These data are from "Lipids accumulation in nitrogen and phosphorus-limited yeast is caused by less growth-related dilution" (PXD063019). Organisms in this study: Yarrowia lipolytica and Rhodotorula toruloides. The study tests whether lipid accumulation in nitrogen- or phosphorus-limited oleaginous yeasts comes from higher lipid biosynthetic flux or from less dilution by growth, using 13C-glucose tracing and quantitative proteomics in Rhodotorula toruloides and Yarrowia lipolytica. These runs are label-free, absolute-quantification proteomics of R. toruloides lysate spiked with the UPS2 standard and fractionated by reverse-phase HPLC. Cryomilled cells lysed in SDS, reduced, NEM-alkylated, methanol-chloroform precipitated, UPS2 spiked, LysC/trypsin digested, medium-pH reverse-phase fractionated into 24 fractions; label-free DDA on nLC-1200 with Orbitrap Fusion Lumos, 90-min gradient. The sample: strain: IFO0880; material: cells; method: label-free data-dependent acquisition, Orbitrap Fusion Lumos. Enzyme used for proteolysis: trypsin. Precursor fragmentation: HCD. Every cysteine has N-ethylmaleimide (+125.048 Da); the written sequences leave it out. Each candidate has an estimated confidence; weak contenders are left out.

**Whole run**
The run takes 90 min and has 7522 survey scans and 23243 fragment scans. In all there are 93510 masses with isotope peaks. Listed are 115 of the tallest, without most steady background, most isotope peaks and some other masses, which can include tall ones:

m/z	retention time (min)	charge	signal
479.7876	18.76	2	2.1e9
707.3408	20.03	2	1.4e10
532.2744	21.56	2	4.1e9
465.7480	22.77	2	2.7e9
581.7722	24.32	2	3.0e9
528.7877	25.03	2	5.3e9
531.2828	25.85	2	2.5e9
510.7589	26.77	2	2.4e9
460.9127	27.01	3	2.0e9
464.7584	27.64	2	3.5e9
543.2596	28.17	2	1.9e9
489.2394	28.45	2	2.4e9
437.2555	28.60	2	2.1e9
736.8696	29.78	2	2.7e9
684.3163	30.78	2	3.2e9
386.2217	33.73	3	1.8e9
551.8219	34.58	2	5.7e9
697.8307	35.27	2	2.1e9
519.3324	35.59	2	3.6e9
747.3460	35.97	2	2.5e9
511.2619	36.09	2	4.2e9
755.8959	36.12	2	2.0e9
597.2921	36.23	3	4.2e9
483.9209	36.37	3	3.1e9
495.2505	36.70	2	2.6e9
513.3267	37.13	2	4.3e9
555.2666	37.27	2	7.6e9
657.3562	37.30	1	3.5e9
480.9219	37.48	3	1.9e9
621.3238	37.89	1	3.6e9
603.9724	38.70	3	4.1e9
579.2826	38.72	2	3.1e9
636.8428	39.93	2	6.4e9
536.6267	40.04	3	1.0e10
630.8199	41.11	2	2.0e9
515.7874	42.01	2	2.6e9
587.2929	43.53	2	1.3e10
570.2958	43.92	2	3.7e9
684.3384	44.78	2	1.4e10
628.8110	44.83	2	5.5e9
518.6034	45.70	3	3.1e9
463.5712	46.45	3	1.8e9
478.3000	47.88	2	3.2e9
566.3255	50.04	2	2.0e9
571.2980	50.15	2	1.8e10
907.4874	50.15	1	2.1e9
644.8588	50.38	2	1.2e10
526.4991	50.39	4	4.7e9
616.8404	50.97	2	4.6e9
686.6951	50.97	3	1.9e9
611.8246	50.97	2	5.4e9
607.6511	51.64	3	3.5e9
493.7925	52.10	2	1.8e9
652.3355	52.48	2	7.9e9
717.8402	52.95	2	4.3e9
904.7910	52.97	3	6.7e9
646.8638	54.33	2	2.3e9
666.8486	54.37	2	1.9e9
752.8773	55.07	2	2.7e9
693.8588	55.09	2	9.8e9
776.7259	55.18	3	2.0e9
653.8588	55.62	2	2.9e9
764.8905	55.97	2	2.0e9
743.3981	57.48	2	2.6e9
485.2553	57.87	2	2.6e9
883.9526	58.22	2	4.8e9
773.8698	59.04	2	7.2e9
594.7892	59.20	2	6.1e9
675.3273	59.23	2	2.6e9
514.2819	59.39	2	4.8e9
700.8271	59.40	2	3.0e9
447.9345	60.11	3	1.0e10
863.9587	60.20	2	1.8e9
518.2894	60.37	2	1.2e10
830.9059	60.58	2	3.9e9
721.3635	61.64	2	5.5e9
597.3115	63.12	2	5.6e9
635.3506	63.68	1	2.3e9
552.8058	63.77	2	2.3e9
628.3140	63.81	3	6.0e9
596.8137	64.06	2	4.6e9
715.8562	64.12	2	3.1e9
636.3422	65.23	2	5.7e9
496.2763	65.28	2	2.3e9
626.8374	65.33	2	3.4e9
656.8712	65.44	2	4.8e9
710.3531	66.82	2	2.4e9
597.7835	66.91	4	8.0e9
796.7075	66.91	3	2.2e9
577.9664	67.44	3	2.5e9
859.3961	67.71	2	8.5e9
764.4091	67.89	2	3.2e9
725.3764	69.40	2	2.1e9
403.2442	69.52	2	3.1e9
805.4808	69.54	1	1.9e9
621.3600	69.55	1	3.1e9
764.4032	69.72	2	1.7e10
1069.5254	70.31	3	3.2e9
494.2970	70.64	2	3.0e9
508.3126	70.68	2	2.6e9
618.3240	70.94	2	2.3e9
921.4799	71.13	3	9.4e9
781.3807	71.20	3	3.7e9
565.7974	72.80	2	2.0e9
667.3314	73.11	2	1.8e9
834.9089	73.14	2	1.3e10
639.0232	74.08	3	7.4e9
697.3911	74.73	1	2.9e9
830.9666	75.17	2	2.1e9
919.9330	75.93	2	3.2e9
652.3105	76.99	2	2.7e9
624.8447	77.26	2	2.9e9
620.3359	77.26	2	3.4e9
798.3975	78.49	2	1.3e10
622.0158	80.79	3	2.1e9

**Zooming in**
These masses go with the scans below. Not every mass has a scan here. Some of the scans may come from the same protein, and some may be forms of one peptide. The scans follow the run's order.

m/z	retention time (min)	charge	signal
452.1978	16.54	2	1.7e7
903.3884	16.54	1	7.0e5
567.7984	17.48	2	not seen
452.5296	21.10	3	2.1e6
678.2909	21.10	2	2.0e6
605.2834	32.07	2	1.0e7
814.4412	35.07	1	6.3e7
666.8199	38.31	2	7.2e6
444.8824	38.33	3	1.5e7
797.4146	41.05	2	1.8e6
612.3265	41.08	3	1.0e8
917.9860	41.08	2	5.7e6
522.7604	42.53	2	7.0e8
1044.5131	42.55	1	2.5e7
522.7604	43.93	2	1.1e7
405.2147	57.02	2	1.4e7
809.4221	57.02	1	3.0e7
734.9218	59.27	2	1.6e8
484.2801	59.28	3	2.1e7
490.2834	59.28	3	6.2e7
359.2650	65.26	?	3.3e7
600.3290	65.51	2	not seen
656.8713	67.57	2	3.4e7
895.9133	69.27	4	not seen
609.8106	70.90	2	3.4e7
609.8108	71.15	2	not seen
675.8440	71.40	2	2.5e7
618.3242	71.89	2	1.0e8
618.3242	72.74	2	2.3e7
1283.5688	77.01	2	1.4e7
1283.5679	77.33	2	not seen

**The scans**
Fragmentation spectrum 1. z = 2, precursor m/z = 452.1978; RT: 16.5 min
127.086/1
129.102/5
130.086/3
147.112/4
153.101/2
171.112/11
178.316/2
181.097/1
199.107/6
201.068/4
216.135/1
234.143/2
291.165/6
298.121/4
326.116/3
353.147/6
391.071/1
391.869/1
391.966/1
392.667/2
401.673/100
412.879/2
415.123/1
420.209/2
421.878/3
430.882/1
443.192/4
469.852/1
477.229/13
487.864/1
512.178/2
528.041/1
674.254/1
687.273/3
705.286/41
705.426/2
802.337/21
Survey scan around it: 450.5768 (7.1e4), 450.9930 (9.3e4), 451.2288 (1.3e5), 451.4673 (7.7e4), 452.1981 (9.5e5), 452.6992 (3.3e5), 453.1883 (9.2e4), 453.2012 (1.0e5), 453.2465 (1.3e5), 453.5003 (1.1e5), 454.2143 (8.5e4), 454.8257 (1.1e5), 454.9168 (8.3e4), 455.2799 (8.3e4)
Peak identities: 147.112 is y1 +K | 234.143 is y2 +S | 291.165 is y3 +G | 420.209 is y4 +E | 477.229 is y5 +G | 705.286 is y6 +C | 353.147 is y6++ | 802.337 is y7 +P | 401.673 is y7++ | 199.107 is b2 +TP | 129.102 is y1-H2O | 130.086 is y1-NH3 | 216.135 is y2-H2O | 687.273 is y6-H2O | 392.667 is y7-H2O++ | 181.097 is b2-H2O | 171.112 is a2 | 443.192 is prec-H2O++ | 298.121 is internal PC-CO | 326.116 is internal PC | 512.178 is internal PCGE
Sequence: TPCGEGSK
Match confidence: confident
Runners-up: n/a
From: 40S ribosomal protein s20 (FGENESH: predicted gene_11.321, A0A061B3U3)

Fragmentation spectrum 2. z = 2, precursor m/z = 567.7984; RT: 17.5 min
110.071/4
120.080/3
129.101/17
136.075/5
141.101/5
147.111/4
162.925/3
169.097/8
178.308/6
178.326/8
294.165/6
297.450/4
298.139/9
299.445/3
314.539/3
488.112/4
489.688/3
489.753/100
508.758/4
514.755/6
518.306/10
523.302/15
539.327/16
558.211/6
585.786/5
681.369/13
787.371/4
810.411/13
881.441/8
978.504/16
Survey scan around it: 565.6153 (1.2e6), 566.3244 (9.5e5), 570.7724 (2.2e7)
Peak identities: 147.111 is y1 +K | 518.306 is y5 | 681.369 is y6 +Y | 810.411 is y7 +E | 881.441 is y8 +A | 978.504 is y9 +P | 489.753 is y9++ | 129.101 is a2 | 141.101 is internal PA-CO | 169.097 is internal PA | 298.139 is internal PAE | 136.075 is imm(Y)
Sequence: GVPAEYGGTRK
Match confidence: confident
Runners-up: n/a
From: Protein disulfide-isomerase (FGENESH: predicted gene_13.52, A0A0K3CT26)

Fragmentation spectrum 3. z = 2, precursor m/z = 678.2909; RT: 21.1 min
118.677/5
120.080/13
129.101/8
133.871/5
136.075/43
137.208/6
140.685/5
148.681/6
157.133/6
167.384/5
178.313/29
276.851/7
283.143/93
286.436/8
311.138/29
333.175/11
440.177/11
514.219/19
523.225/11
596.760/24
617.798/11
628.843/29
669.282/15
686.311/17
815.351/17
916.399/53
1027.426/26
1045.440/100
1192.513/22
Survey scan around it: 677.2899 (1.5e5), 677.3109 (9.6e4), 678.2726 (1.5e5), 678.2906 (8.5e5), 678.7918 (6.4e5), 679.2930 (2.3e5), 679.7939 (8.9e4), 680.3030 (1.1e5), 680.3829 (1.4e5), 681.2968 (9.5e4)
Peak identities: 333.175 is y3 +GEK | 686.311 is y6 +DTH | 815.351 is y7 +E | 916.399 is y8 +T | 1045.440 is y9 +E | 523.225 is y9++ | 1192.513 is y10 +F | 596.760 is y10++ | 311.138 is b2 +YF | 440.177 is b3 +E | 129.101 is y1-H2O | 1027.426 is y9-H2O | 514.219 is y9-H2O++ | 283.143 is a2 | 669.282 is prec-H2O++ | 120.080 is imm(F) | 136.075 is imm(Y)
Sequence: YFETEDTHGEK
Match confidence: confident
Runners-up: n/a
From: BY PROTMAP: gi|472586439|gb|EMS23967.1| GDP/GTP exchange factor Sec2p [Rhodosporidium toruloides NP11] gi|647397472|emb|CDR40493.1| RHTO0S05e04192g1_1 [Rhodosporidium toruloides] (FGENESH: predicted gene_6.368, A0A0K3CGD4)

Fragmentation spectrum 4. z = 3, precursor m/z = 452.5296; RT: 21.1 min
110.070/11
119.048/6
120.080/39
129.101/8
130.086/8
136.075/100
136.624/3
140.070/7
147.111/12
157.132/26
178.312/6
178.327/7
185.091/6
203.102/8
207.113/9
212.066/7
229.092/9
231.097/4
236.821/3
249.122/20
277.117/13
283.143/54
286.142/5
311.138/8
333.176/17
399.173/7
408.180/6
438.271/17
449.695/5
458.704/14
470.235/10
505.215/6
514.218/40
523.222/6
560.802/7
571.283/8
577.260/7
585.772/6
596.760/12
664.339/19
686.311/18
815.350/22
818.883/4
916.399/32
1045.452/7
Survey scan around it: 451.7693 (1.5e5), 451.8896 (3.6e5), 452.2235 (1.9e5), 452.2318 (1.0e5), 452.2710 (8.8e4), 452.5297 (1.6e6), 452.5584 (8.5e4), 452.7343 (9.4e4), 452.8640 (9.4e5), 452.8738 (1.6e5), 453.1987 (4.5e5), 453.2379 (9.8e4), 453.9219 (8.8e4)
The same neutral mass as scan 3, at another charge and at about the same time. Recurring here: that scan's b2, y3, y6, y7, y8, y9, y9++ and y10++.
Peak identities: 147.111 is y1 +K | 333.176 is y3 +GE | 470.235 is y4 +H | 571.283 is y5 +T | 286.142 is y5++ | 686.311 is y6 +D | 815.350 is y7 +E | 408.180 is y7++ | 916.399 is y8 +T | 458.704 is y8++ | 1045.452 is y9 +E | 523.222 is y9++ | 596.760 is y10++ +F | 311.138 is b2 +YF | 129.101 is y1-H2O | 130.086 is y1-NH3 | 399.173 is y7-H2O++ | 449.695 is y8-H2O++ | 514.218 is y9-H2O++ | 283.143 is a2 | 203.102 is internal ET-CO | 231.097 is internal ET | 249.122 is internal FE-CO | 277.117 is internal FE | 110.070 is imm(H) | 120.080 is imm(F) | 136.075 is imm(Y)
Sequence: YFETEDTHGEK
Match confidence: confident
Runners-up: n/a
From: BY PROTMAP: gi|472586439|gb|EMS23967.1| GDP/GTP exchange factor Sec2p [Rhodosporidium toruloides NP11] gi|647397472|emb|CDR40493.1| RHTO0S05e04192g1_1 [Rhodosporidium toruloides] (FGENESH: predicted gene_6.368, A0A0K3CGD4)

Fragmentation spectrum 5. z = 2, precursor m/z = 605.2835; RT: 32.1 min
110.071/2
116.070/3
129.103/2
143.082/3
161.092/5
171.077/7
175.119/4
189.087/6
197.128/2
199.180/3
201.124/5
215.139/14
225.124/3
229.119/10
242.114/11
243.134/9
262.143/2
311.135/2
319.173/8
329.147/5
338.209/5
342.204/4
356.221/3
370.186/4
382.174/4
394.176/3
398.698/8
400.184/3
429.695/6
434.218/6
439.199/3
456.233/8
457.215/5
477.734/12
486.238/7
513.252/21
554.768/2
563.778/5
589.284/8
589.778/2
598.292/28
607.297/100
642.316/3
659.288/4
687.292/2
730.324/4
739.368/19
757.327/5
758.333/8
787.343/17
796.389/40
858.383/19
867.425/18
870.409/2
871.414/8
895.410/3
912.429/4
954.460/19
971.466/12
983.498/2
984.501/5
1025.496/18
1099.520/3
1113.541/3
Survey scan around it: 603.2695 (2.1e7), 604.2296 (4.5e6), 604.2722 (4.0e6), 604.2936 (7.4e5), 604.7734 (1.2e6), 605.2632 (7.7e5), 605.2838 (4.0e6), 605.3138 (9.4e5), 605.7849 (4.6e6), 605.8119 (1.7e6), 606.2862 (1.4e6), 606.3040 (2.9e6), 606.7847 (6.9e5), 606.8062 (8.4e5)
Peak identities: no ion series assigned
Sequence: no peptide assigned

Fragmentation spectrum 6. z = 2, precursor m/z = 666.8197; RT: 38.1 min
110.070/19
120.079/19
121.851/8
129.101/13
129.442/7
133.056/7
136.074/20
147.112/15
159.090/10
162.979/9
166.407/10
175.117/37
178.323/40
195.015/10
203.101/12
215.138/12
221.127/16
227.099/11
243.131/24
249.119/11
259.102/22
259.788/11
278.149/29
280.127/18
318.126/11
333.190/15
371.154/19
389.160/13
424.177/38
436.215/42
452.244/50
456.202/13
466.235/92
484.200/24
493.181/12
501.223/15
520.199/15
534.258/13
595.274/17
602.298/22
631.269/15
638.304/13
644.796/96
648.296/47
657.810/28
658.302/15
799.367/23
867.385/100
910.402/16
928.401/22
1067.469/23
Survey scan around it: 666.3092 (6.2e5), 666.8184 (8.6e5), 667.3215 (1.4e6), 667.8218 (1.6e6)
Peak identities: 175.117 is y1 +R | 466.235 is y3 +QY | 799.367 is y6 +FAD | 928.401 is y7 +E | 249.119 is b2 +TF | 534.258 is b4 +RE | 867.385 is b7 +FAD | 910.402 is y7-H2O | 1067.469 is y8-NH3 | 221.127 is a2 | 657.810 is prec-H2O++ | 658.302 is prec-NH3++ | 120.079 is imm(F) | 136.074 is imm(Y)
Sequence: TFREFADQYR
Match confidence: confident
Runners-up: n/a
From: Protein disulfide-isomerase (FGENESH: predicted gene_13.52, A0A0K3CT26)

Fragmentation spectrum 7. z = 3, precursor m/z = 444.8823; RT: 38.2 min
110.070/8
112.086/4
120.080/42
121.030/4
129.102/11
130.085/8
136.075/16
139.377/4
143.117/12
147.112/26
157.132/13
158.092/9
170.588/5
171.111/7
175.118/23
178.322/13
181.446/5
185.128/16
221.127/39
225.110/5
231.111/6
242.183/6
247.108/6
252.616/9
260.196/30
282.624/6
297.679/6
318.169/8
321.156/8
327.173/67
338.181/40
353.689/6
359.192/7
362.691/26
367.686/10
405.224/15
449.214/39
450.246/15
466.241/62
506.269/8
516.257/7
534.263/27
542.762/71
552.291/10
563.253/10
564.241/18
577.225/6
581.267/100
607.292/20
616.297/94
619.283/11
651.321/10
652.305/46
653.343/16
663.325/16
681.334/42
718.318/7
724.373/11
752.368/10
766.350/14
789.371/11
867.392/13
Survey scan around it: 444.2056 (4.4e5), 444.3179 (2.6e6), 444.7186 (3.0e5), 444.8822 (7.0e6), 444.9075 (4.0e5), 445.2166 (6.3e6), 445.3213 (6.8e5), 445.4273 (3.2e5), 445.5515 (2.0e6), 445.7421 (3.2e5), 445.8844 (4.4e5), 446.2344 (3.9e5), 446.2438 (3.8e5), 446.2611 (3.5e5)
Same neutral mass as scan 6, in a different charge state and at about the same time. Recurring here: scan 6's b4, b7, y1 and y3.
Peak identities: 175.118 is y1 +R | 338.181 is y2 +Y | 466.241 is y3 +Q | 581.267 is y4 +D | 652.305 is y5 +A | 542.762 is y8++ +REF | 616.297 is y9++ +F | 405.224 is b3 +TFR | 534.263 is b4 +E | 681.334 is b5 +F | 752.368 is b6 +A | 867.392 is b7 +D | 158.092 is y1-NH3 | 321.156 is y2-NH3 | 449.214 is y3-NH3 | 225.110 is y3-NH3++ | 563.253 is y4-H2O | 564.241 is y4-NH3 | 282.624 is y4-NH3++ | 607.292 is y9-H2O++ | 231.111 is b2-H2O | 516.257 is b4-H2O | 663.325 is b5-H2O | 367.686 is b6-H2O++ | 221.127 is a2 | 506.269 is a4 | 653.343 is a5 | 724.373 is a6 | 112.086 is imm(R-NH3) | 120.080 is imm(F) | 136.075 is imm(Y)
Sequence: TFREFADQYR
Match confidence: confident
Runners-up: n/a
From: Protein disulfide-isomerase (FGENESH: predicted gene_13.52, A0A0K3CT26)

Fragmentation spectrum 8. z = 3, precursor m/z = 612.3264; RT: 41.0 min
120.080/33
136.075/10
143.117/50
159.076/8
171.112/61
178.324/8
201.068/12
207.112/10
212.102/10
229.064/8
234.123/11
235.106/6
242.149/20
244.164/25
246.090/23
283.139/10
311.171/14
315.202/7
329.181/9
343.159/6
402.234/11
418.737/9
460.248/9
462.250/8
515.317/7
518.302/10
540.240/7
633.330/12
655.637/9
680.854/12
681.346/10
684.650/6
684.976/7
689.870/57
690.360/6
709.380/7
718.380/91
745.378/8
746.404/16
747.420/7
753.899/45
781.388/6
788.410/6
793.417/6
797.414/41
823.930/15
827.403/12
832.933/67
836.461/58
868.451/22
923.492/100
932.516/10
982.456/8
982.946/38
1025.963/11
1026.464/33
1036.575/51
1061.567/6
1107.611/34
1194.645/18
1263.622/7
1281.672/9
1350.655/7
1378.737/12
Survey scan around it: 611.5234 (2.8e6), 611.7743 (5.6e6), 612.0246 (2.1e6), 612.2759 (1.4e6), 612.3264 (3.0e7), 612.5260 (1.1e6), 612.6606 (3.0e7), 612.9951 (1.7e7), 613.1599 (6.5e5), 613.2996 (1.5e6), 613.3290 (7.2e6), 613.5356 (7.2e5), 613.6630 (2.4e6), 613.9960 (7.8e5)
Peak identities: 244.164 is y2 +PK | 315.202 is y3 +A | 402.234 is y4 +S | 515.317 is y5 +L | 836.461 is y8 +PSH | 418.737 is y8++ | 923.492 is y9 +S | 462.250 is y9++ | 1036.575 is y10 +I | 1107.611 is y11 +A | 1194.645 is y12 +S | 1281.672 is y13 +S | 1378.737 is y14 +P | 689.870 is y14++ | 718.380 is y15++ +G | 753.899 is y16++ +A | 797.414 is y17++ +S | 832.933 is y18++ +A | 868.451 is y19++ +A | 171.112 is b2 +VA | 242.149 is b3 +A | 329.181 is b4 +S | 709.380 is y15-H2O++ | 745.378 is y16-NH3++ | 788.410 is y17-H2O++ | 823.930 is y18-H2O++ | 311.171 is b4-H2O | 781.388 is b10-H2O | 143.117 is a2 | 159.076 is internal AS | 343.159 is internal PSSA
Sequence: VAASAGPSSAISPSHLSAPK
Match confidence: confident
Runners-up: n/a
From: BY PROTMAP: gi|472586439|gb|EMS23967.1| GDP/GTP exchange factor Sec2p [Rhodosporidium toruloides NP11] gi|647397472|emb|CDR40493.1| RHTO0S05e04192g1_1 [Rhodosporidium toruloides] (FGENESH: predicted gene_6.368, A0A0K3CGD4)

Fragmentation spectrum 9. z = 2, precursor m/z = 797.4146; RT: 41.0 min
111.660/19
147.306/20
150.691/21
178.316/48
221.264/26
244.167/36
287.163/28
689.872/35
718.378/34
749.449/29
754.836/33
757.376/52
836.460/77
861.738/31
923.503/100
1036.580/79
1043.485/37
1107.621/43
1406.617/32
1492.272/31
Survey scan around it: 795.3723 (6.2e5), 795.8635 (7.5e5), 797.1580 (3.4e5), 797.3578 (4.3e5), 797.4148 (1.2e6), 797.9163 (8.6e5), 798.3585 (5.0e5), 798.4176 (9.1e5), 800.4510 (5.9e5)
Compared with scan 8, this peptide measures about 241.14 Da lighter. The two peak together, so the shorter may have broken off the longer in the ion source. Recurring here: that scan's y2, y8, y9, y10, y11, y14++ and y15++.
Peak identities: 244.167 is y2 +PK | 836.460 is y8 | 923.503 is y9 +S | 1036.580 is y10 +I | 1107.621 is y11 +A | 689.872 is y14++ +PSS | 718.378 is y15++ +G
Sequence: SAGPSSAISPSHLSAPK
Match confidence: fairly confident
Runners-up: n/a
From: BY PROTMAP: gi|472586439|gb|EMS23967.1| GDP/GTP exchange factor Sec2p [Rhodosporidium toruloides NP11] gi|647397472|emb|CDR40493.1| RHTO0S05e04192g1_1 [Rhodosporidium toruloides] (FGENESH: predicted gene_6.368, A0A0K3CGD4)

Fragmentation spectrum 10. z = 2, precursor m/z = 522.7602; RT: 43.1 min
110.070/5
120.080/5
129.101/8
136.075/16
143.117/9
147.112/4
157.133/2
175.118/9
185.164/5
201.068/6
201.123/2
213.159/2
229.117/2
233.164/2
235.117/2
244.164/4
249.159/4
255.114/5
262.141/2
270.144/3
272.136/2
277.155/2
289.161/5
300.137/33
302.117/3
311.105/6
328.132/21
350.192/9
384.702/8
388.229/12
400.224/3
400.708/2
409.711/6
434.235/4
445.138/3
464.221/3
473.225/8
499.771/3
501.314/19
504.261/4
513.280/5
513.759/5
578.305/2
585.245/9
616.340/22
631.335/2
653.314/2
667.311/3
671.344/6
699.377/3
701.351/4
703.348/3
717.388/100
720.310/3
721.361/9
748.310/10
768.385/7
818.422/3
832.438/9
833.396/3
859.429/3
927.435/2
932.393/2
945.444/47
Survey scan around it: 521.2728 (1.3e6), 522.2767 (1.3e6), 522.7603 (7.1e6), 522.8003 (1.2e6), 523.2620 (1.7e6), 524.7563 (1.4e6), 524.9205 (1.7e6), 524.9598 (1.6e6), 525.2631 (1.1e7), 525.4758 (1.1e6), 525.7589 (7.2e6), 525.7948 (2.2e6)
Peak identities: 175.118 is y1 +R | 289.161 is y2 +N | 388.229 is y3 +V | 501.314 is y4 +L | 616.340 is y5 +D | 717.388 is y6 +T | 945.444 is y7 +C | 473.225 is y7++ | 328.132 is b2 +VC | 272.136 is y2-NH3 | 699.377 is y6-H2O | 350.192 is y6-H2O++ | 927.435 is y7-H2O | 464.221 is y7-H2O++ | 300.137 is a2 | 513.759 is prec-H2O++ | 185.164 is internal LV-CO | 201.123 is internal DL-CO | 213.159 is internal LV | 229.117 is internal DL | 445.138 is internal CTD
Sequence: VCTDLVNR
Match confidence: confident
Runners-up: n/a
From: 40S ribosomal protein s20 (FGENESH: predicted gene_11.321, A0A061B3U3)

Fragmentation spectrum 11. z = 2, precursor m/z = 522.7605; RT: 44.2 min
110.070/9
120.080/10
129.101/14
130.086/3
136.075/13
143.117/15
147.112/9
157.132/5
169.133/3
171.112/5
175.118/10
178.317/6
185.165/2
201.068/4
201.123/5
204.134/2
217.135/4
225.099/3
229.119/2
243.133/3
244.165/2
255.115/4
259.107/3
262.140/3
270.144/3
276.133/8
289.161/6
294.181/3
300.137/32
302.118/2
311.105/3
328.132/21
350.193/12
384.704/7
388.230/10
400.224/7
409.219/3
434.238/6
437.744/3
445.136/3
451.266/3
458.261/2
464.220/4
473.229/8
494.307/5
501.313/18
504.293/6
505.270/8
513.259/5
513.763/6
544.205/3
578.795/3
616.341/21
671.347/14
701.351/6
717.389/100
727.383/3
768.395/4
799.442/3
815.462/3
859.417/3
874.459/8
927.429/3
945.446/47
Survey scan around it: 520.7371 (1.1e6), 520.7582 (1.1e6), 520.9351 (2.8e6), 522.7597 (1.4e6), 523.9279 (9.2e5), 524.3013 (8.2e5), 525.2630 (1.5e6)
Same precursor as scan 10. Recurring here: that scan's y1, y2, y3, y4, y5, y6, y7 and y7++.
Peak identities: 175.118 is y1 +R | 289.161 is y2 +N | 388.230 is y3 +V | 501.313 is y4 +L | 616.341 is y5 +D | 717.389 is y6 +T | 945.446 is y7 +C | 473.229 is y7++ | 328.132 is b2 +VC | 544.205 is b4 +TD | 350.193 is y6-H2O++ | 927.429 is y7-H2O | 464.220 is y7-H2O++ | 300.137 is a2 | 201.123 is internal DL-CO | 229.119 is internal DL | 445.136 is internal CTD
Sequence: VCTDLVNR
Match confidence: confident
Runners-up: n/a
From: 40S ribosomal protein s20 (FGENESH: predicted gene_11.321, A0A061B3U3)

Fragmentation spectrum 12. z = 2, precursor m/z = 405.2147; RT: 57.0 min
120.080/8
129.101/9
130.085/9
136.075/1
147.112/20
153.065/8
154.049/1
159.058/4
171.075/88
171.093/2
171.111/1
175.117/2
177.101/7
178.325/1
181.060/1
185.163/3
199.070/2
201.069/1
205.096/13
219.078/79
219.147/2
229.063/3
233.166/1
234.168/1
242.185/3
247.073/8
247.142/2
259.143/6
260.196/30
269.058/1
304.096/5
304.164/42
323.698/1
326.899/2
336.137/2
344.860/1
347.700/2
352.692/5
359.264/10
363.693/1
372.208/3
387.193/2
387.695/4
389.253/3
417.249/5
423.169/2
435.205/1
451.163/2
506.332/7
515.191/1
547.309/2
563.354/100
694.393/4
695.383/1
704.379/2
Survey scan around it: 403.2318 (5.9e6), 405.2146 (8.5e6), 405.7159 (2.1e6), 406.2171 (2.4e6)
Peak identities: 147.112 is y1 +K | 260.196 is y2 +I | 359.264 is y3 +V | 506.332 is y4 +F | 563.354 is y5 +G | 694.393 is y6 +M | 347.700 is y6++ | 247.073 is b2 +DM | 304.096 is b3 +G | 451.163 is b4 +F | 129.101 is y1-H2O | 130.085 is y1-NH3 | 242.185 is y2-H2O | 229.063 is b2-H2O | 219.078 is a2 | 423.169 is a4 | 177.101 is internal GF-CO | 205.096 is internal GF | 219.147 is internal FV-CO | 247.142 is internal FV | 304.164 is internal GFV | 336.137 is internal MGF | 417.249 is internal GFVI | 435.205 is internal MGFV | 120.080 is imm(F)
Sequence: DMGFVIK
Match confidence: confident
Runners-up: n/a
From: Aminotransferase (AAT19DRAFT_10152, A0A2S9ZZX2)

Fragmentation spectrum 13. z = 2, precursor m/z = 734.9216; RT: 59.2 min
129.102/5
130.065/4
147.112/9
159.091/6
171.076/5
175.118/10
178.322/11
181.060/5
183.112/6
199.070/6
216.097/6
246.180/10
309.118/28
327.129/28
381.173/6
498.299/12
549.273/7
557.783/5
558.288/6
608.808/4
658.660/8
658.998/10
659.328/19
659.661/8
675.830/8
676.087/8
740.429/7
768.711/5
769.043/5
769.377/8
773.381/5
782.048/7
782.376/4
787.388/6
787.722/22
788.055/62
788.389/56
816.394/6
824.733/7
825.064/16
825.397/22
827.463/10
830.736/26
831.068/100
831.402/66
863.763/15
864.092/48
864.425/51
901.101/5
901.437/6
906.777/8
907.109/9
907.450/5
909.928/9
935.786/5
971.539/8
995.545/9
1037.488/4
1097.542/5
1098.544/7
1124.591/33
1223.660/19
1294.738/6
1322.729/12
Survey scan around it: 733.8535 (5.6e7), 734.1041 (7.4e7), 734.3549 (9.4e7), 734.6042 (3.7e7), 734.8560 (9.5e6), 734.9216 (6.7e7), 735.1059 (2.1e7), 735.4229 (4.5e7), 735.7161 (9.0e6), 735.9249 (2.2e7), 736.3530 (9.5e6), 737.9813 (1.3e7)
Peak identities: 147.112 is y1 +K | 246.180 is y2 +V | 971.539 is y9 | 498.299 is b4 | 740.429 is b6 +LE | 827.463 is b7 +S | 995.545 is b9 +PA | 1124.591 is b10 +E | 1223.660 is b11 +V | 1322.729 is b12 +V | 129.102 is y1-H2O | 1294.738 is a12
Sequence: RLIDLESPAEVVK
Match confidence: fairly confident
Runners-up: n/a
From: 40S ribosomal protein s20 (FGENESH: predicted gene_11.321, A0A061B3U3)

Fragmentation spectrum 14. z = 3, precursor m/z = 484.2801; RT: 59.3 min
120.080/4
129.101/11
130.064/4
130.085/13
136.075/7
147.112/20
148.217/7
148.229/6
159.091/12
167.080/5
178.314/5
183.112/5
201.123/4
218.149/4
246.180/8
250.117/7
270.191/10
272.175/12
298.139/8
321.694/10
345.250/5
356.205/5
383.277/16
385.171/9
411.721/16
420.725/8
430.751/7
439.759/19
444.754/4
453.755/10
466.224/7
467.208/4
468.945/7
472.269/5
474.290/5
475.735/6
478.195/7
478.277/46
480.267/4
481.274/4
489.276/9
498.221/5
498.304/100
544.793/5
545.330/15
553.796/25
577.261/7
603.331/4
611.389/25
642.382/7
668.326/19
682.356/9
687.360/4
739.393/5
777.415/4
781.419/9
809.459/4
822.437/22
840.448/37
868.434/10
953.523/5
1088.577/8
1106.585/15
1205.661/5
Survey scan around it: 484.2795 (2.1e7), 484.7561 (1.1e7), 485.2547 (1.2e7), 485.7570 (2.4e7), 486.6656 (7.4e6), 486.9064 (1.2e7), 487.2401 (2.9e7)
Relative to scan 13, the neutral mass is about 18.01 Da lighter. Shared peaks include scan 13's b4, y1 and y2. Moved by the same mass: that scan's b7 to 809.459, b10 to 1106.585, b11 to 1205.661, y9 to 953.523.
Peak identities: 147.112 is y1 +K | 246.180 is y2 +V | 345.250 is y3 +V | 474.290 is y4 +E | 545.330 is y5 +A | 642.382 is y6 +P | 321.694 is y6++ | 356.205 is y7++ +S(-18.01) | 840.448 is y8 +E | 420.725 is y8++ | 953.523 is y9 +L | 270.191 is b2 +RL | 383.277 is b3 +I | 498.304 is b4 +D | 611.389 is b5 +L | 809.459 is b7 +ES(-18.01) | 453.755 is b8++ +P | 489.276 is b9++ +A | 1106.585 is b10 +E | 553.796 is b10++ | 1205.661 is b11 +V | 603.331 is b11++ | 129.101 is y1-H2O | 130.085 is y1-NH3 | 822.437 is y8-H2O | 411.721 is y8-H2O++ | 481.274 is b4-NH3 | 444.754 is b8-H2O++ | 480.267 is b9-H2O++ | 1088.577 is b10-H2O | 544.793 is b10-H2O++ | 478.277 is prec-H2O+++ | 167.080 is internal S(-18.01)P | 298.139 is internal PAE
Sequence: RLIDLES(-18.01)PAEVVK
Match confidence: leaning
Runners-up: RLIDLE(-18.01)SPAEVVK, doubtful
The fragments leave the site open.
From: 40S ribosomal protein s20 (FGENESH: predicted gene_11.321, A0A061B3U3)

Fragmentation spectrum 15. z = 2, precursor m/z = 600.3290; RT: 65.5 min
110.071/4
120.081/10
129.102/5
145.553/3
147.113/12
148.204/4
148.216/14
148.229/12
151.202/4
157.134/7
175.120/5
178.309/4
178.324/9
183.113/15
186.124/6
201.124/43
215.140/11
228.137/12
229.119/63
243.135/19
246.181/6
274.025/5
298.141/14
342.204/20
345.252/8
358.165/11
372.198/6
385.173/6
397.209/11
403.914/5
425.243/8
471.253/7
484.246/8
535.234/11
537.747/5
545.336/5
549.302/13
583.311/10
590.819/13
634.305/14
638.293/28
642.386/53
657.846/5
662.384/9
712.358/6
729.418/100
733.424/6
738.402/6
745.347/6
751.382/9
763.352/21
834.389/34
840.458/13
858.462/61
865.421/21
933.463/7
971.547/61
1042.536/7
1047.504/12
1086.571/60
Against scan 13, the neutral mass is about 269.19 Da lighter. Shared peaks include scan 13's y1, y2 and y9. Shifted by that mass: scan 13's b4 to 229.119 (b2 here), b6 to 471.253 (b4 here).
Peak identities: 147.113 is y1 +K | 246.181 is y2 +V | 345.252 is y3 +V | 545.336 is y5 +AE | 642.386 is y6 +P | 729.418 is y7 +S | 858.462 is y8 +E | 971.547 is y9 +L | 1086.571 is y10 +D | 229.119 is b2 +ID | 342.204 is b3 +L | 471.253 is b4 +E | 129.102 is y1-H2O | 840.458 is y8-H2O | 201.124 is a2 | 215.140 is internal LE-CO | 243.135 is internal LE | 298.141 is internal PAE | 358.165 is internal DLE | 385.173 is internal ESPA | 397.209 is internal PAEV
Sequence: IDLESPAEVVK
Match confidence: confident
Runners-up: n/a
From: 40S ribosomal protein s20 (FGENESH: predicted gene_11.321, A0A061B3U3)

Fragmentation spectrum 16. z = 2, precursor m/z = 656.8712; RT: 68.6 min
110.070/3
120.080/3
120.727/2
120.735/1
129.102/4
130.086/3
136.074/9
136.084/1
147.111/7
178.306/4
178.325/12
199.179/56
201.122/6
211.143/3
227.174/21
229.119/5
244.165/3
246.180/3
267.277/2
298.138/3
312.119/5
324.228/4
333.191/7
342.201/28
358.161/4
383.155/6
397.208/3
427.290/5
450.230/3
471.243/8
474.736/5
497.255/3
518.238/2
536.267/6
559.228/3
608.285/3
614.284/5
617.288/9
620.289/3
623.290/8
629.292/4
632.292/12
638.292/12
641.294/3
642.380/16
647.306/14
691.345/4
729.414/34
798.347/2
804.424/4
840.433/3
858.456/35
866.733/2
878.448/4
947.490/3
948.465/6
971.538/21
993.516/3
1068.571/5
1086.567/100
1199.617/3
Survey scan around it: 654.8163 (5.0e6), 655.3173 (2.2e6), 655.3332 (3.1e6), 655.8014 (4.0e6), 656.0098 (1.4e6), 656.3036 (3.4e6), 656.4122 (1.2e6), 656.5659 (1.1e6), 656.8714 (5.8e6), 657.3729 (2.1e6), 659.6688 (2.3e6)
Compared with scan 15, the neutral mass is about 113.08 Da heavier. The peaks in common include that scan's y1, y2, y6, y7, y8, y9 and y10. Shifted by that mass: that scan's b2 to 342.201 (b3 here).
Peak identities: 147.111 is y1 +K | 246.180 is y2 +V | 642.380 is y6 | 729.414 is y7 +S | 858.456 is y8 +E | 971.538 is y9 +L | 1086.567 is y10 +D | 227.174 is b2 +LI | 342.201 is b3 +D | 129.102 is y1-H2O | 130.086 is y1-NH3 | 199.179 is a2 | 201.122 is internal ID-CO | 229.119 is internal ID | 298.138 is internal PAE | 358.161 is internal DLE | 397.208 is internal PAEV | 471.243 is internal IDLE
Sequence: LIDLESPAEVVK
Match confidence: confident
Runners-up: n/a
From: 40S ribosomal protein s20 (FGENESH: predicted gene_11.321, A0A061B3U3)

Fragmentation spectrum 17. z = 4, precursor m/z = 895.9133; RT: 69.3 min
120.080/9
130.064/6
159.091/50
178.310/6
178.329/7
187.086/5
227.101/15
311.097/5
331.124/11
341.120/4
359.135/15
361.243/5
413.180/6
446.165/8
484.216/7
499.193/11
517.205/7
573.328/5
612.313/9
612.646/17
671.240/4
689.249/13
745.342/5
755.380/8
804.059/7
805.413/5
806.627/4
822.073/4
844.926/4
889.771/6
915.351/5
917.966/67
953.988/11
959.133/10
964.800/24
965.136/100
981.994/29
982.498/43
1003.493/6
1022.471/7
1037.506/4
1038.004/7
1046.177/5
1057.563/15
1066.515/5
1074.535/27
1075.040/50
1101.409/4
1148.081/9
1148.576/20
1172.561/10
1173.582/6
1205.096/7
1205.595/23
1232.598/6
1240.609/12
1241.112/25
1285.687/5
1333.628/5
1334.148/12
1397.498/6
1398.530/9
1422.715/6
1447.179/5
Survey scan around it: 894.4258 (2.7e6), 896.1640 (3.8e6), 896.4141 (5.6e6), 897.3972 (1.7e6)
Peak identities: 361.243 is y3 +TIK | 573.328 is y5 +PD | 1057.563 is y10 | 1285.687 is y12 +ID | 1422.715 is y13 +H | 755.380 is y14++ +S | 917.966 is y17++ +PEV | 612.313 is y17+++ | 981.994 is y19++ +GA | 1074.535 is y21++ +GQ | 1148.081 is y22++ +F | 1205.096 is y23++ +N | 1240.609 is y24++ +A | 1333.628 is y25++ +W | 964.800 is y27+++ +PE | 359.135 is b3 +N(+0.98)GW | 446.165 is b4 +S | 517.205 is b5 +A | 689.249 is b7 +GD | 915.351 is b9 +PE | 1101.409 is b10 +W | 1037.506 is y20-NH3++ | 341.120 is b3-H2O | 499.193 is b5-H2O | 671.240 is b7-H2O | 227.101 is internal PE | 331.124 is internal SAGD | 413.180 is internal PEW | 484.216 is internal PEWA | 120.080 is imm(F) | 159.091 is imm(W) | 612.646 is y17+++ M+1 | 982.498 is y19++ M+1 | 1038.004 is y20-NH3++ M+1 | 1075.040 is y21++ M+1 | 1148.576 is y22++ M+1 | 1241.112 is y24++ M+1
Sequence: N(+0.98)GWSAGDPEWANFGQGAPEVSHIDGSSPRPDTIK
Match confidence: fairly confident
Runners-up: n/a
From: Aminotransferase (AAT19DRAFT_10152, A0A2S9ZZX2)

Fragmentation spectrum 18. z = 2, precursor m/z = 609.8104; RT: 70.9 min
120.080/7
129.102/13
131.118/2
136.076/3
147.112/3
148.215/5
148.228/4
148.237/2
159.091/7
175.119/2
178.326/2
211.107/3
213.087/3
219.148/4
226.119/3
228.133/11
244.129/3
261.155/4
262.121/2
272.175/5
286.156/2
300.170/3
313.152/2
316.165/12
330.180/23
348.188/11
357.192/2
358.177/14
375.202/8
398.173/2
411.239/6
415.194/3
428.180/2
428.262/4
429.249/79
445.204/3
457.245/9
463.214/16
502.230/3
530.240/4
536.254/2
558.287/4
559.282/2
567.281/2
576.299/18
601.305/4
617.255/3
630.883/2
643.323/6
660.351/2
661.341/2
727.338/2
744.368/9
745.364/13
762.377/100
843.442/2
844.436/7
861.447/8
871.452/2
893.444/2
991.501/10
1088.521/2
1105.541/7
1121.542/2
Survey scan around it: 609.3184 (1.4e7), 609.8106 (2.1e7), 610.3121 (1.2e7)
Peak identities: no ion series assigned
Sequence: no confident match

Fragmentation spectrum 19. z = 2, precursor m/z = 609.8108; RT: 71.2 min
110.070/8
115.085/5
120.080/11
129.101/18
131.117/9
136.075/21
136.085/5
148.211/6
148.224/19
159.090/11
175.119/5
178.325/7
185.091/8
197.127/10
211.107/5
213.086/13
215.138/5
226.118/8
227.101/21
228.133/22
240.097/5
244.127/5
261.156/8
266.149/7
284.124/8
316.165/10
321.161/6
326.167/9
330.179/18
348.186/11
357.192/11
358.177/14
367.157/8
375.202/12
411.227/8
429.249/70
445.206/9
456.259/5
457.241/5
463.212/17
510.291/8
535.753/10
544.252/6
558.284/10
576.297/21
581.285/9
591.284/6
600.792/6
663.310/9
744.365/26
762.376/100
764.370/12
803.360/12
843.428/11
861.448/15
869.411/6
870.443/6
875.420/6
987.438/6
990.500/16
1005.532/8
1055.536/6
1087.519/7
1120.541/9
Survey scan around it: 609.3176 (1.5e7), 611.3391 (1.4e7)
Peak identities: 261.156 is y2 +NK | 348.186 is y3 +S | 463.212 is y4 +D | 576.297 is y5 +I | 762.376 is y6 +W | 861.448 is y7 +V | 211.107 is b2 +IN(-17.03) | 358.177 is b3 +F | 457.241 is b4 +V | 129.101 is y1-H2O | 244.127 is y2-NH3 | 445.206 is y4-H2O | 558.284 is y5-H2O | 744.365 is y6-H2O | 843.428 is y7-H2O | 990.500 is y8-H2O | 1087.519 is y9-H2O | 330.179 is a3 | 429.249 is a4 | 120.080 is imm(F) | 159.090 is imm(W)
Sequence: IN(-17.03)FVWIDSNK
Match confidence: tentative
Runners-up: n/a
From: Protein disulfide-isomerase (FGENESH: predicted gene_13.52, A0A0K3CT26), if the peptide is right

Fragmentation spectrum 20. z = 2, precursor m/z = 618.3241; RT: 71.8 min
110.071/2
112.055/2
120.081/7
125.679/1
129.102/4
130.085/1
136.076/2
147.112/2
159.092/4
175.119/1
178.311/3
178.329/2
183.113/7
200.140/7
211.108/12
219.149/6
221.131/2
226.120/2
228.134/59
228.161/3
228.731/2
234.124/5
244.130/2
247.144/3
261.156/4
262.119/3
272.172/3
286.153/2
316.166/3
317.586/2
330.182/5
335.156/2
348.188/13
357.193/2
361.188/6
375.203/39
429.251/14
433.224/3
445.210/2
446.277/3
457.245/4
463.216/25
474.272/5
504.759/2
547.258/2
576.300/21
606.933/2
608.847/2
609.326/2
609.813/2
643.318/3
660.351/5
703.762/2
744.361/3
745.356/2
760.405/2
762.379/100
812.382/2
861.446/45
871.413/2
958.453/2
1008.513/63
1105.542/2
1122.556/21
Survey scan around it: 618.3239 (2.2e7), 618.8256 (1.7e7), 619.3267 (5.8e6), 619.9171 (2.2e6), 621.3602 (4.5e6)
Peak identities: 147.112 is y1 +K | 261.156 is y2 +N | 348.188 is y3 +S | 463.216 is y4 +D | 576.300 is y5 +I | 762.379 is y6 +W | 861.446 is y7 +V | 1008.513 is y8 +F | 504.759 is y8++ | 1122.556 is y9 +N | 228.134 is b2 +IN | 375.203 is b3 +F | 474.272 is b4 +V | 660.351 is b5 +W | 129.102 is y1-H2O | 130.085 is y1-NH3 | 244.130 is y2-NH3 | 744.361 is y6-H2O | 745.356 is y6-NH3 | 1105.542 is y9-NH3 | 211.108 is b2-NH3 | 357.193 is b3-H2O | 457.245 is b4-NH3 | 643.318 is b5-NH3 | 200.140 is a2 | 446.277 is a4 | 609.326 is prec-H2O++ | 609.813 is prec-NH3++ | 219.149 is internal FV-CO | 234.124 is internal NF-CO | 247.144 is internal FV | 262.119 is internal NF | 286.153 is internal VW | 361.188 is internal NFV | 433.224 is internal FVW | 120.081 is imm(F) | 159.092 is imm(W)
Sequence: INFVWIDSNK
Match confidence: confident
Runners-up: n/a
From: Protein disulfide-isomerase (FGENESH: predicted gene_13.52, A0A0K3CT26)

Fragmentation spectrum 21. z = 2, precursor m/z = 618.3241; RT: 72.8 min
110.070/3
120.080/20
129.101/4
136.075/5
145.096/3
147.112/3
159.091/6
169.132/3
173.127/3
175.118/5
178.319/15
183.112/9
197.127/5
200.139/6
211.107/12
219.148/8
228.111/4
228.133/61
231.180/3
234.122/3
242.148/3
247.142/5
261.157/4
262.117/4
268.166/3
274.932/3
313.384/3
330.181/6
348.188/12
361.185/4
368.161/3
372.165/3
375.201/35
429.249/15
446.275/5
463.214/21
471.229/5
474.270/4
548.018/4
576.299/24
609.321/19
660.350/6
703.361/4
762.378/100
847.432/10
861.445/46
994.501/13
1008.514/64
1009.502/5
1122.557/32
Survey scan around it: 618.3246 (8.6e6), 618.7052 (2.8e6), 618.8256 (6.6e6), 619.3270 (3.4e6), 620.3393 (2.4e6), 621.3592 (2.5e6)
The same precursor as scan 20. Shared peaks include scan 20's y2, y3, y4, y5, y6, y7, y8 and y9.
Peak identities: 147.112 is y1 +K | 261.157 is y2 +N | 348.188 is y3 +S | 463.214 is y4 +D | 576.299 is y5 +I | 762.378 is y6 +W | 861.445 is y7 +V | 1008.514 is y8 +F | 1122.557 is y9 +N | 228.133 is b2 +IN | 375.201 is b3 +F | 474.270 is b4 +V | 660.350 is b5 +W | 129.101 is y1-H2O | 211.107 is b2-NH3 | 200.139 is a2 | 446.275 is a4 | 609.321 is prec-H2O++ | 219.148 is internal FV-CO | 234.122 is internal NF-CO | 247.142 is internal FV | 262.117 is internal NF | 361.185 is internal NFV | 120.080 is imm(F) | 159.091 is imm(W)
Sequence: INFVWIDSNK
Match confidence: confident
Runners-up: n/a
From: Protein disulfide-isomerase (FGENESH: predicted gene_13.52, A0A0K3CT26)

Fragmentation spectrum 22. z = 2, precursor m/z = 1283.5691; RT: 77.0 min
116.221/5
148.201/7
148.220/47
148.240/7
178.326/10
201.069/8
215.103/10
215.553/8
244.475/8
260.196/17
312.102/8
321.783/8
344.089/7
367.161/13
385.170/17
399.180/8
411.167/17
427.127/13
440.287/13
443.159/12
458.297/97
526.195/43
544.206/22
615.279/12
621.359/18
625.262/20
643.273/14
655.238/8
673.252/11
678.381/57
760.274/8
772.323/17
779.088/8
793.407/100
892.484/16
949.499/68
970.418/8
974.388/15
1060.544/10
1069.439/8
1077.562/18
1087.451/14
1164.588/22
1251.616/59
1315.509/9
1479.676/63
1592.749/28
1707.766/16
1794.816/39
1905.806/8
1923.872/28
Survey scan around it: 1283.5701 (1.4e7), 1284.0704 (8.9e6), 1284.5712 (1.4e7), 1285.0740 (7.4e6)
Peak identities: 260.196 is y2 +LK | 458.297 is y4 +PT | 621.359 is y5 +Y | 678.381 is y6 +G | 793.407 is y7 +N(+0.98) | 892.484 is y8 +V | 949.499 is y9 +G | 1077.562 is y10 +Q | 1164.588 is y11 +S | 1251.616 is y12 +S | 1479.676 is y13 +C | 1592.749 is y14 +L | 1707.766 is y15 +D | 1794.816 is y16 +S | 1923.872 is y17 +E | 215.103 is b2 +VD | 443.159 is b3 +C | 544.206 is b4 +T | 643.273 is b5 +V | 772.323 is b6 +E | 974.388 is b8 +SD | 1087.451 is b9 +L | 1315.509 is b10 +C | 440.287 is y4-H2O | 526.195 is b4-H2O | 625.262 is b5-H2O | 1069.439 is b9-H2O | 615.279 is a5 | 344.089 is internal DC
Sequence: VDCTVESDLCSSQGVN(+0.98)GYPTLK
Match confidence: confident
Runners-up: n/a
From: Protein disulfide-isomerase (FGENESH: predicted gene_13.52, A0A0K3CT26)

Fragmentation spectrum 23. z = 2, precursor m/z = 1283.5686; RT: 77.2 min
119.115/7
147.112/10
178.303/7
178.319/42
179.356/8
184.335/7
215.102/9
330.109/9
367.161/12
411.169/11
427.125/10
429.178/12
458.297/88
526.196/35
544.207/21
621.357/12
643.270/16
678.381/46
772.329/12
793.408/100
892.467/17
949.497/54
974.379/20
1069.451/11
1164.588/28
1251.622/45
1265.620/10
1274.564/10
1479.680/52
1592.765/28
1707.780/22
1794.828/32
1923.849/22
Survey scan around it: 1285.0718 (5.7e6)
Same precursor as scan 22 and at about the same time. The peaks in common include that scan's y9, y11, y12, y13, y14, y15, y16 and y17.
Peak identities: 147.112 is y1 +K | 458.297 is y4 +PTL | 621.357 is y5 +Y | 678.381 is y6 +G | 793.408 is y7 +N(+0.98) | 892.467 is y8 +V | 949.497 is y9 +G | 1164.588 is y11 +SQ | 1251.622 is y12 +S | 1479.680 is y13 +C | 1592.765 is y14 +L | 1707.780 is y15 +D | 1794.828 is y16 +S | 1923.849 is y17 +E | 215.102 is b2 +VD | 544.207 is b4 +CT | 643.270 is b5 +V | 772.329 is b6 +E | 974.379 is b8 +SD | 526.196 is b4-H2O | 1069.451 is b9-H2O | 1274.564 is prec-H2O++ | 330.109 is internal CT | 411.169 is internal CTV-H2O | 429.178 is internal CTV
Sequence: VDCTVESDLCSSQGVN(+0.98)GYPTLK
Match confidence: confident
Runners-up: n/a
From: Protein disulfide-isomerase (FGENESH: predicted gene_13.52, A0A0K3CT26)

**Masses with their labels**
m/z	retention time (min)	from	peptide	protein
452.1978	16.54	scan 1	TPCGEGSK	40S ribosomal protein s20 (A0A061B3U3)
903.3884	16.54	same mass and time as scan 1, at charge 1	TPCGEGSK	40S ribosomal protein s20 (A0A061B3U3)
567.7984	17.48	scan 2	GVPAEYGGTRK	Protein disulfide-isomerase (A0A0K3CT26)
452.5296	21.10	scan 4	YFETEDTHGEK	BY PROTMAP: gi|472586439|gb|EMS23967.1| GDP/GTP exchange factor Sec2p [Rhodosporidium toruloides NP11] gi|647397472|emb|CDR40493.1| RHTO0S05e04192g1_1 [Rhodosporidium toruloides] (A0A0K3CGD4)
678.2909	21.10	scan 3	YFETEDTHGEK	BY PROTMAP: gi|472586439|gb|EMS23967.1| GDP/GTP exchange factor Sec2p [Rhodosporidium toruloides NP11] gi|647397472|emb|CDR40493.1| RHTO0S05e04192g1_1 [Rhodosporidium toruloides] (A0A0K3CGD4)
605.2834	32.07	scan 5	not assigned	-
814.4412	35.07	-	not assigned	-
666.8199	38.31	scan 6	TFREFADQYR	Protein disulfide-isomerase (A0A0K3CT26)
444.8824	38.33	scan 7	TFREFADQYR	Protein disulfide-isomerase (A0A0K3CT26)
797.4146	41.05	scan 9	SAGPSSAISPSHLSAPK	BY PROTMAP: gi|472586439|gb|EMS23967.1| GDP/GTP exchange factor Sec2p [Rhodosporidium toruloides NP11] gi|647397472|emb|CDR40493.1| RHTO0S05e04192g1_1 [Rhodosporidium toruloides] (A0A0K3CGD4)
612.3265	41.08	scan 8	VAASAGPSSAISPSHLSAPK	BY PROTMAP: gi|472586439|gb|EMS23967.1| GDP/GTP exchange factor Sec2p [Rhodosporidium toruloides NP11] gi|647397472|emb|CDR40493.1| RHTO0S05e04192g1_1 [Rhodosporidium toruloides] (A0A0K3CGD4)
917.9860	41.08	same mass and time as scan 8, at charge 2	VAASAGPSSAISPSHLSAPK	BY PROTMAP: gi|472586439|gb|EMS23967.1| GDP/GTP exchange factor Sec2p [Rhodosporidium toruloides NP11] gi|647397472|emb|CDR40493.1| RHTO0S05e04192g1_1 [Rhodosporidium toruloides] (A0A0K3CGD4)
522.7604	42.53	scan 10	VCTDLVNR	40S ribosomal protein s20 (A0A061B3U3)
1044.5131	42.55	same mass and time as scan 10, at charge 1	VCTDLVNR	40S ribosomal protein s20 (A0A061B3U3)
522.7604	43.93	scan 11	VCTDLVNR	40S ribosomal protein s20 (A0A061B3U3)
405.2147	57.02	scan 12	DMGFVIK	Aminotransferase (A0A2S9ZZX2)
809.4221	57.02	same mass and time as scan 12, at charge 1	DMGFVIK	Aminotransferase (A0A2S9ZZX2)
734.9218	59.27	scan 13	RLIDLESPAEVVK	40S ribosomal protein s20 (A0A061B3U3)
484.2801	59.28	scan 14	RLIDLES(-18.01)PAEVVK (site uncertain)	40S ribosomal protein s20 (A0A061B3U3)
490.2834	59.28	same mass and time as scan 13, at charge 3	RLIDLESPAEVVK	40S ribosomal protein s20 (A0A061B3U3)
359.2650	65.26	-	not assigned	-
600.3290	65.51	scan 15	IDLESPAEVVK	40S ribosomal protein s20 (A0A061B3U3)
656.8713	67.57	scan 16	LIDLESPAEVVK	40S ribosomal protein s20 (A0A061B3U3)
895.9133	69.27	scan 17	N(+0.98)GWSAGDPEWANFGQGAPEVSHIDGSSPRPDTIK	Aminotransferase (A0A2S9ZZX2)
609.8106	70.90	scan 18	not assigned	-
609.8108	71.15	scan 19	IN(-17.03)FVWIDSNK (uncertain)	Protein disulfide-isomerase (A0A0K3CT26), if the peptide is right
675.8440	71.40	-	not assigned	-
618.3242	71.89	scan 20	INFVWIDSNK	Protein disulfide-isomerase (A0A0K3CT26)
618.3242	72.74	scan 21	INFVWIDSNK	Protein disulfide-isomerase (A0A0K3CT26)
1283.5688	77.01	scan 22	VDCTVESDLCSSQGVN(+0.98)GYPTLK	Protein disulfide-isomerase (A0A0K3CT26)
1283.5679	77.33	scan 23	VDCTVESDLCSSQGVN(+0.98)GYPTLK	Protein disulfide-isomerase (A0A0K3CT26)

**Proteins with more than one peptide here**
- Scans 1, 10, 11, 13, 14, 15 and 16: 5 peptides of 40S ribosomal protein s20 (FGENESH: predicted gene_11.321, A0A061B3U3). These scans cover residues 40-47, 73-80 and 92-104 of its 123 residues.
- Scans 2, 6, 7, 20, 21, 22 and 23: 4 peptides of Protein disulfide-isomerase (FGENESH: predicted gene_13.52, A0A0K3CT26). These scans cover residues 128-149, 154-164, 213-222 and 328-337 of its 795 residues. Scan 19 may belong here too.
- Scans 3, 4, 8 and 9: 3 peptides of BY PROTMAP: gi|472586439|gb|EMS23967.1| GDP/GTP exchange factor Sec2p [Rhodosporidium toruloides NP11] gi|647397472|emb|CDR40493.1| RHTO0S05e04192g1_1 [Rhodosporidium toruloides] (FGENESH: predicted gene_6.368, A0A0K3CGD4). These scans cover residues 325-344 and 677-687 of its 852 residues.
- Scans 12 and 17: 2 peptides of Aminotransferase (AAT19DRAFT_10152, A0A2S9ZZX2). These scans cover residues 68-101 and 370-376 of its 483 residues.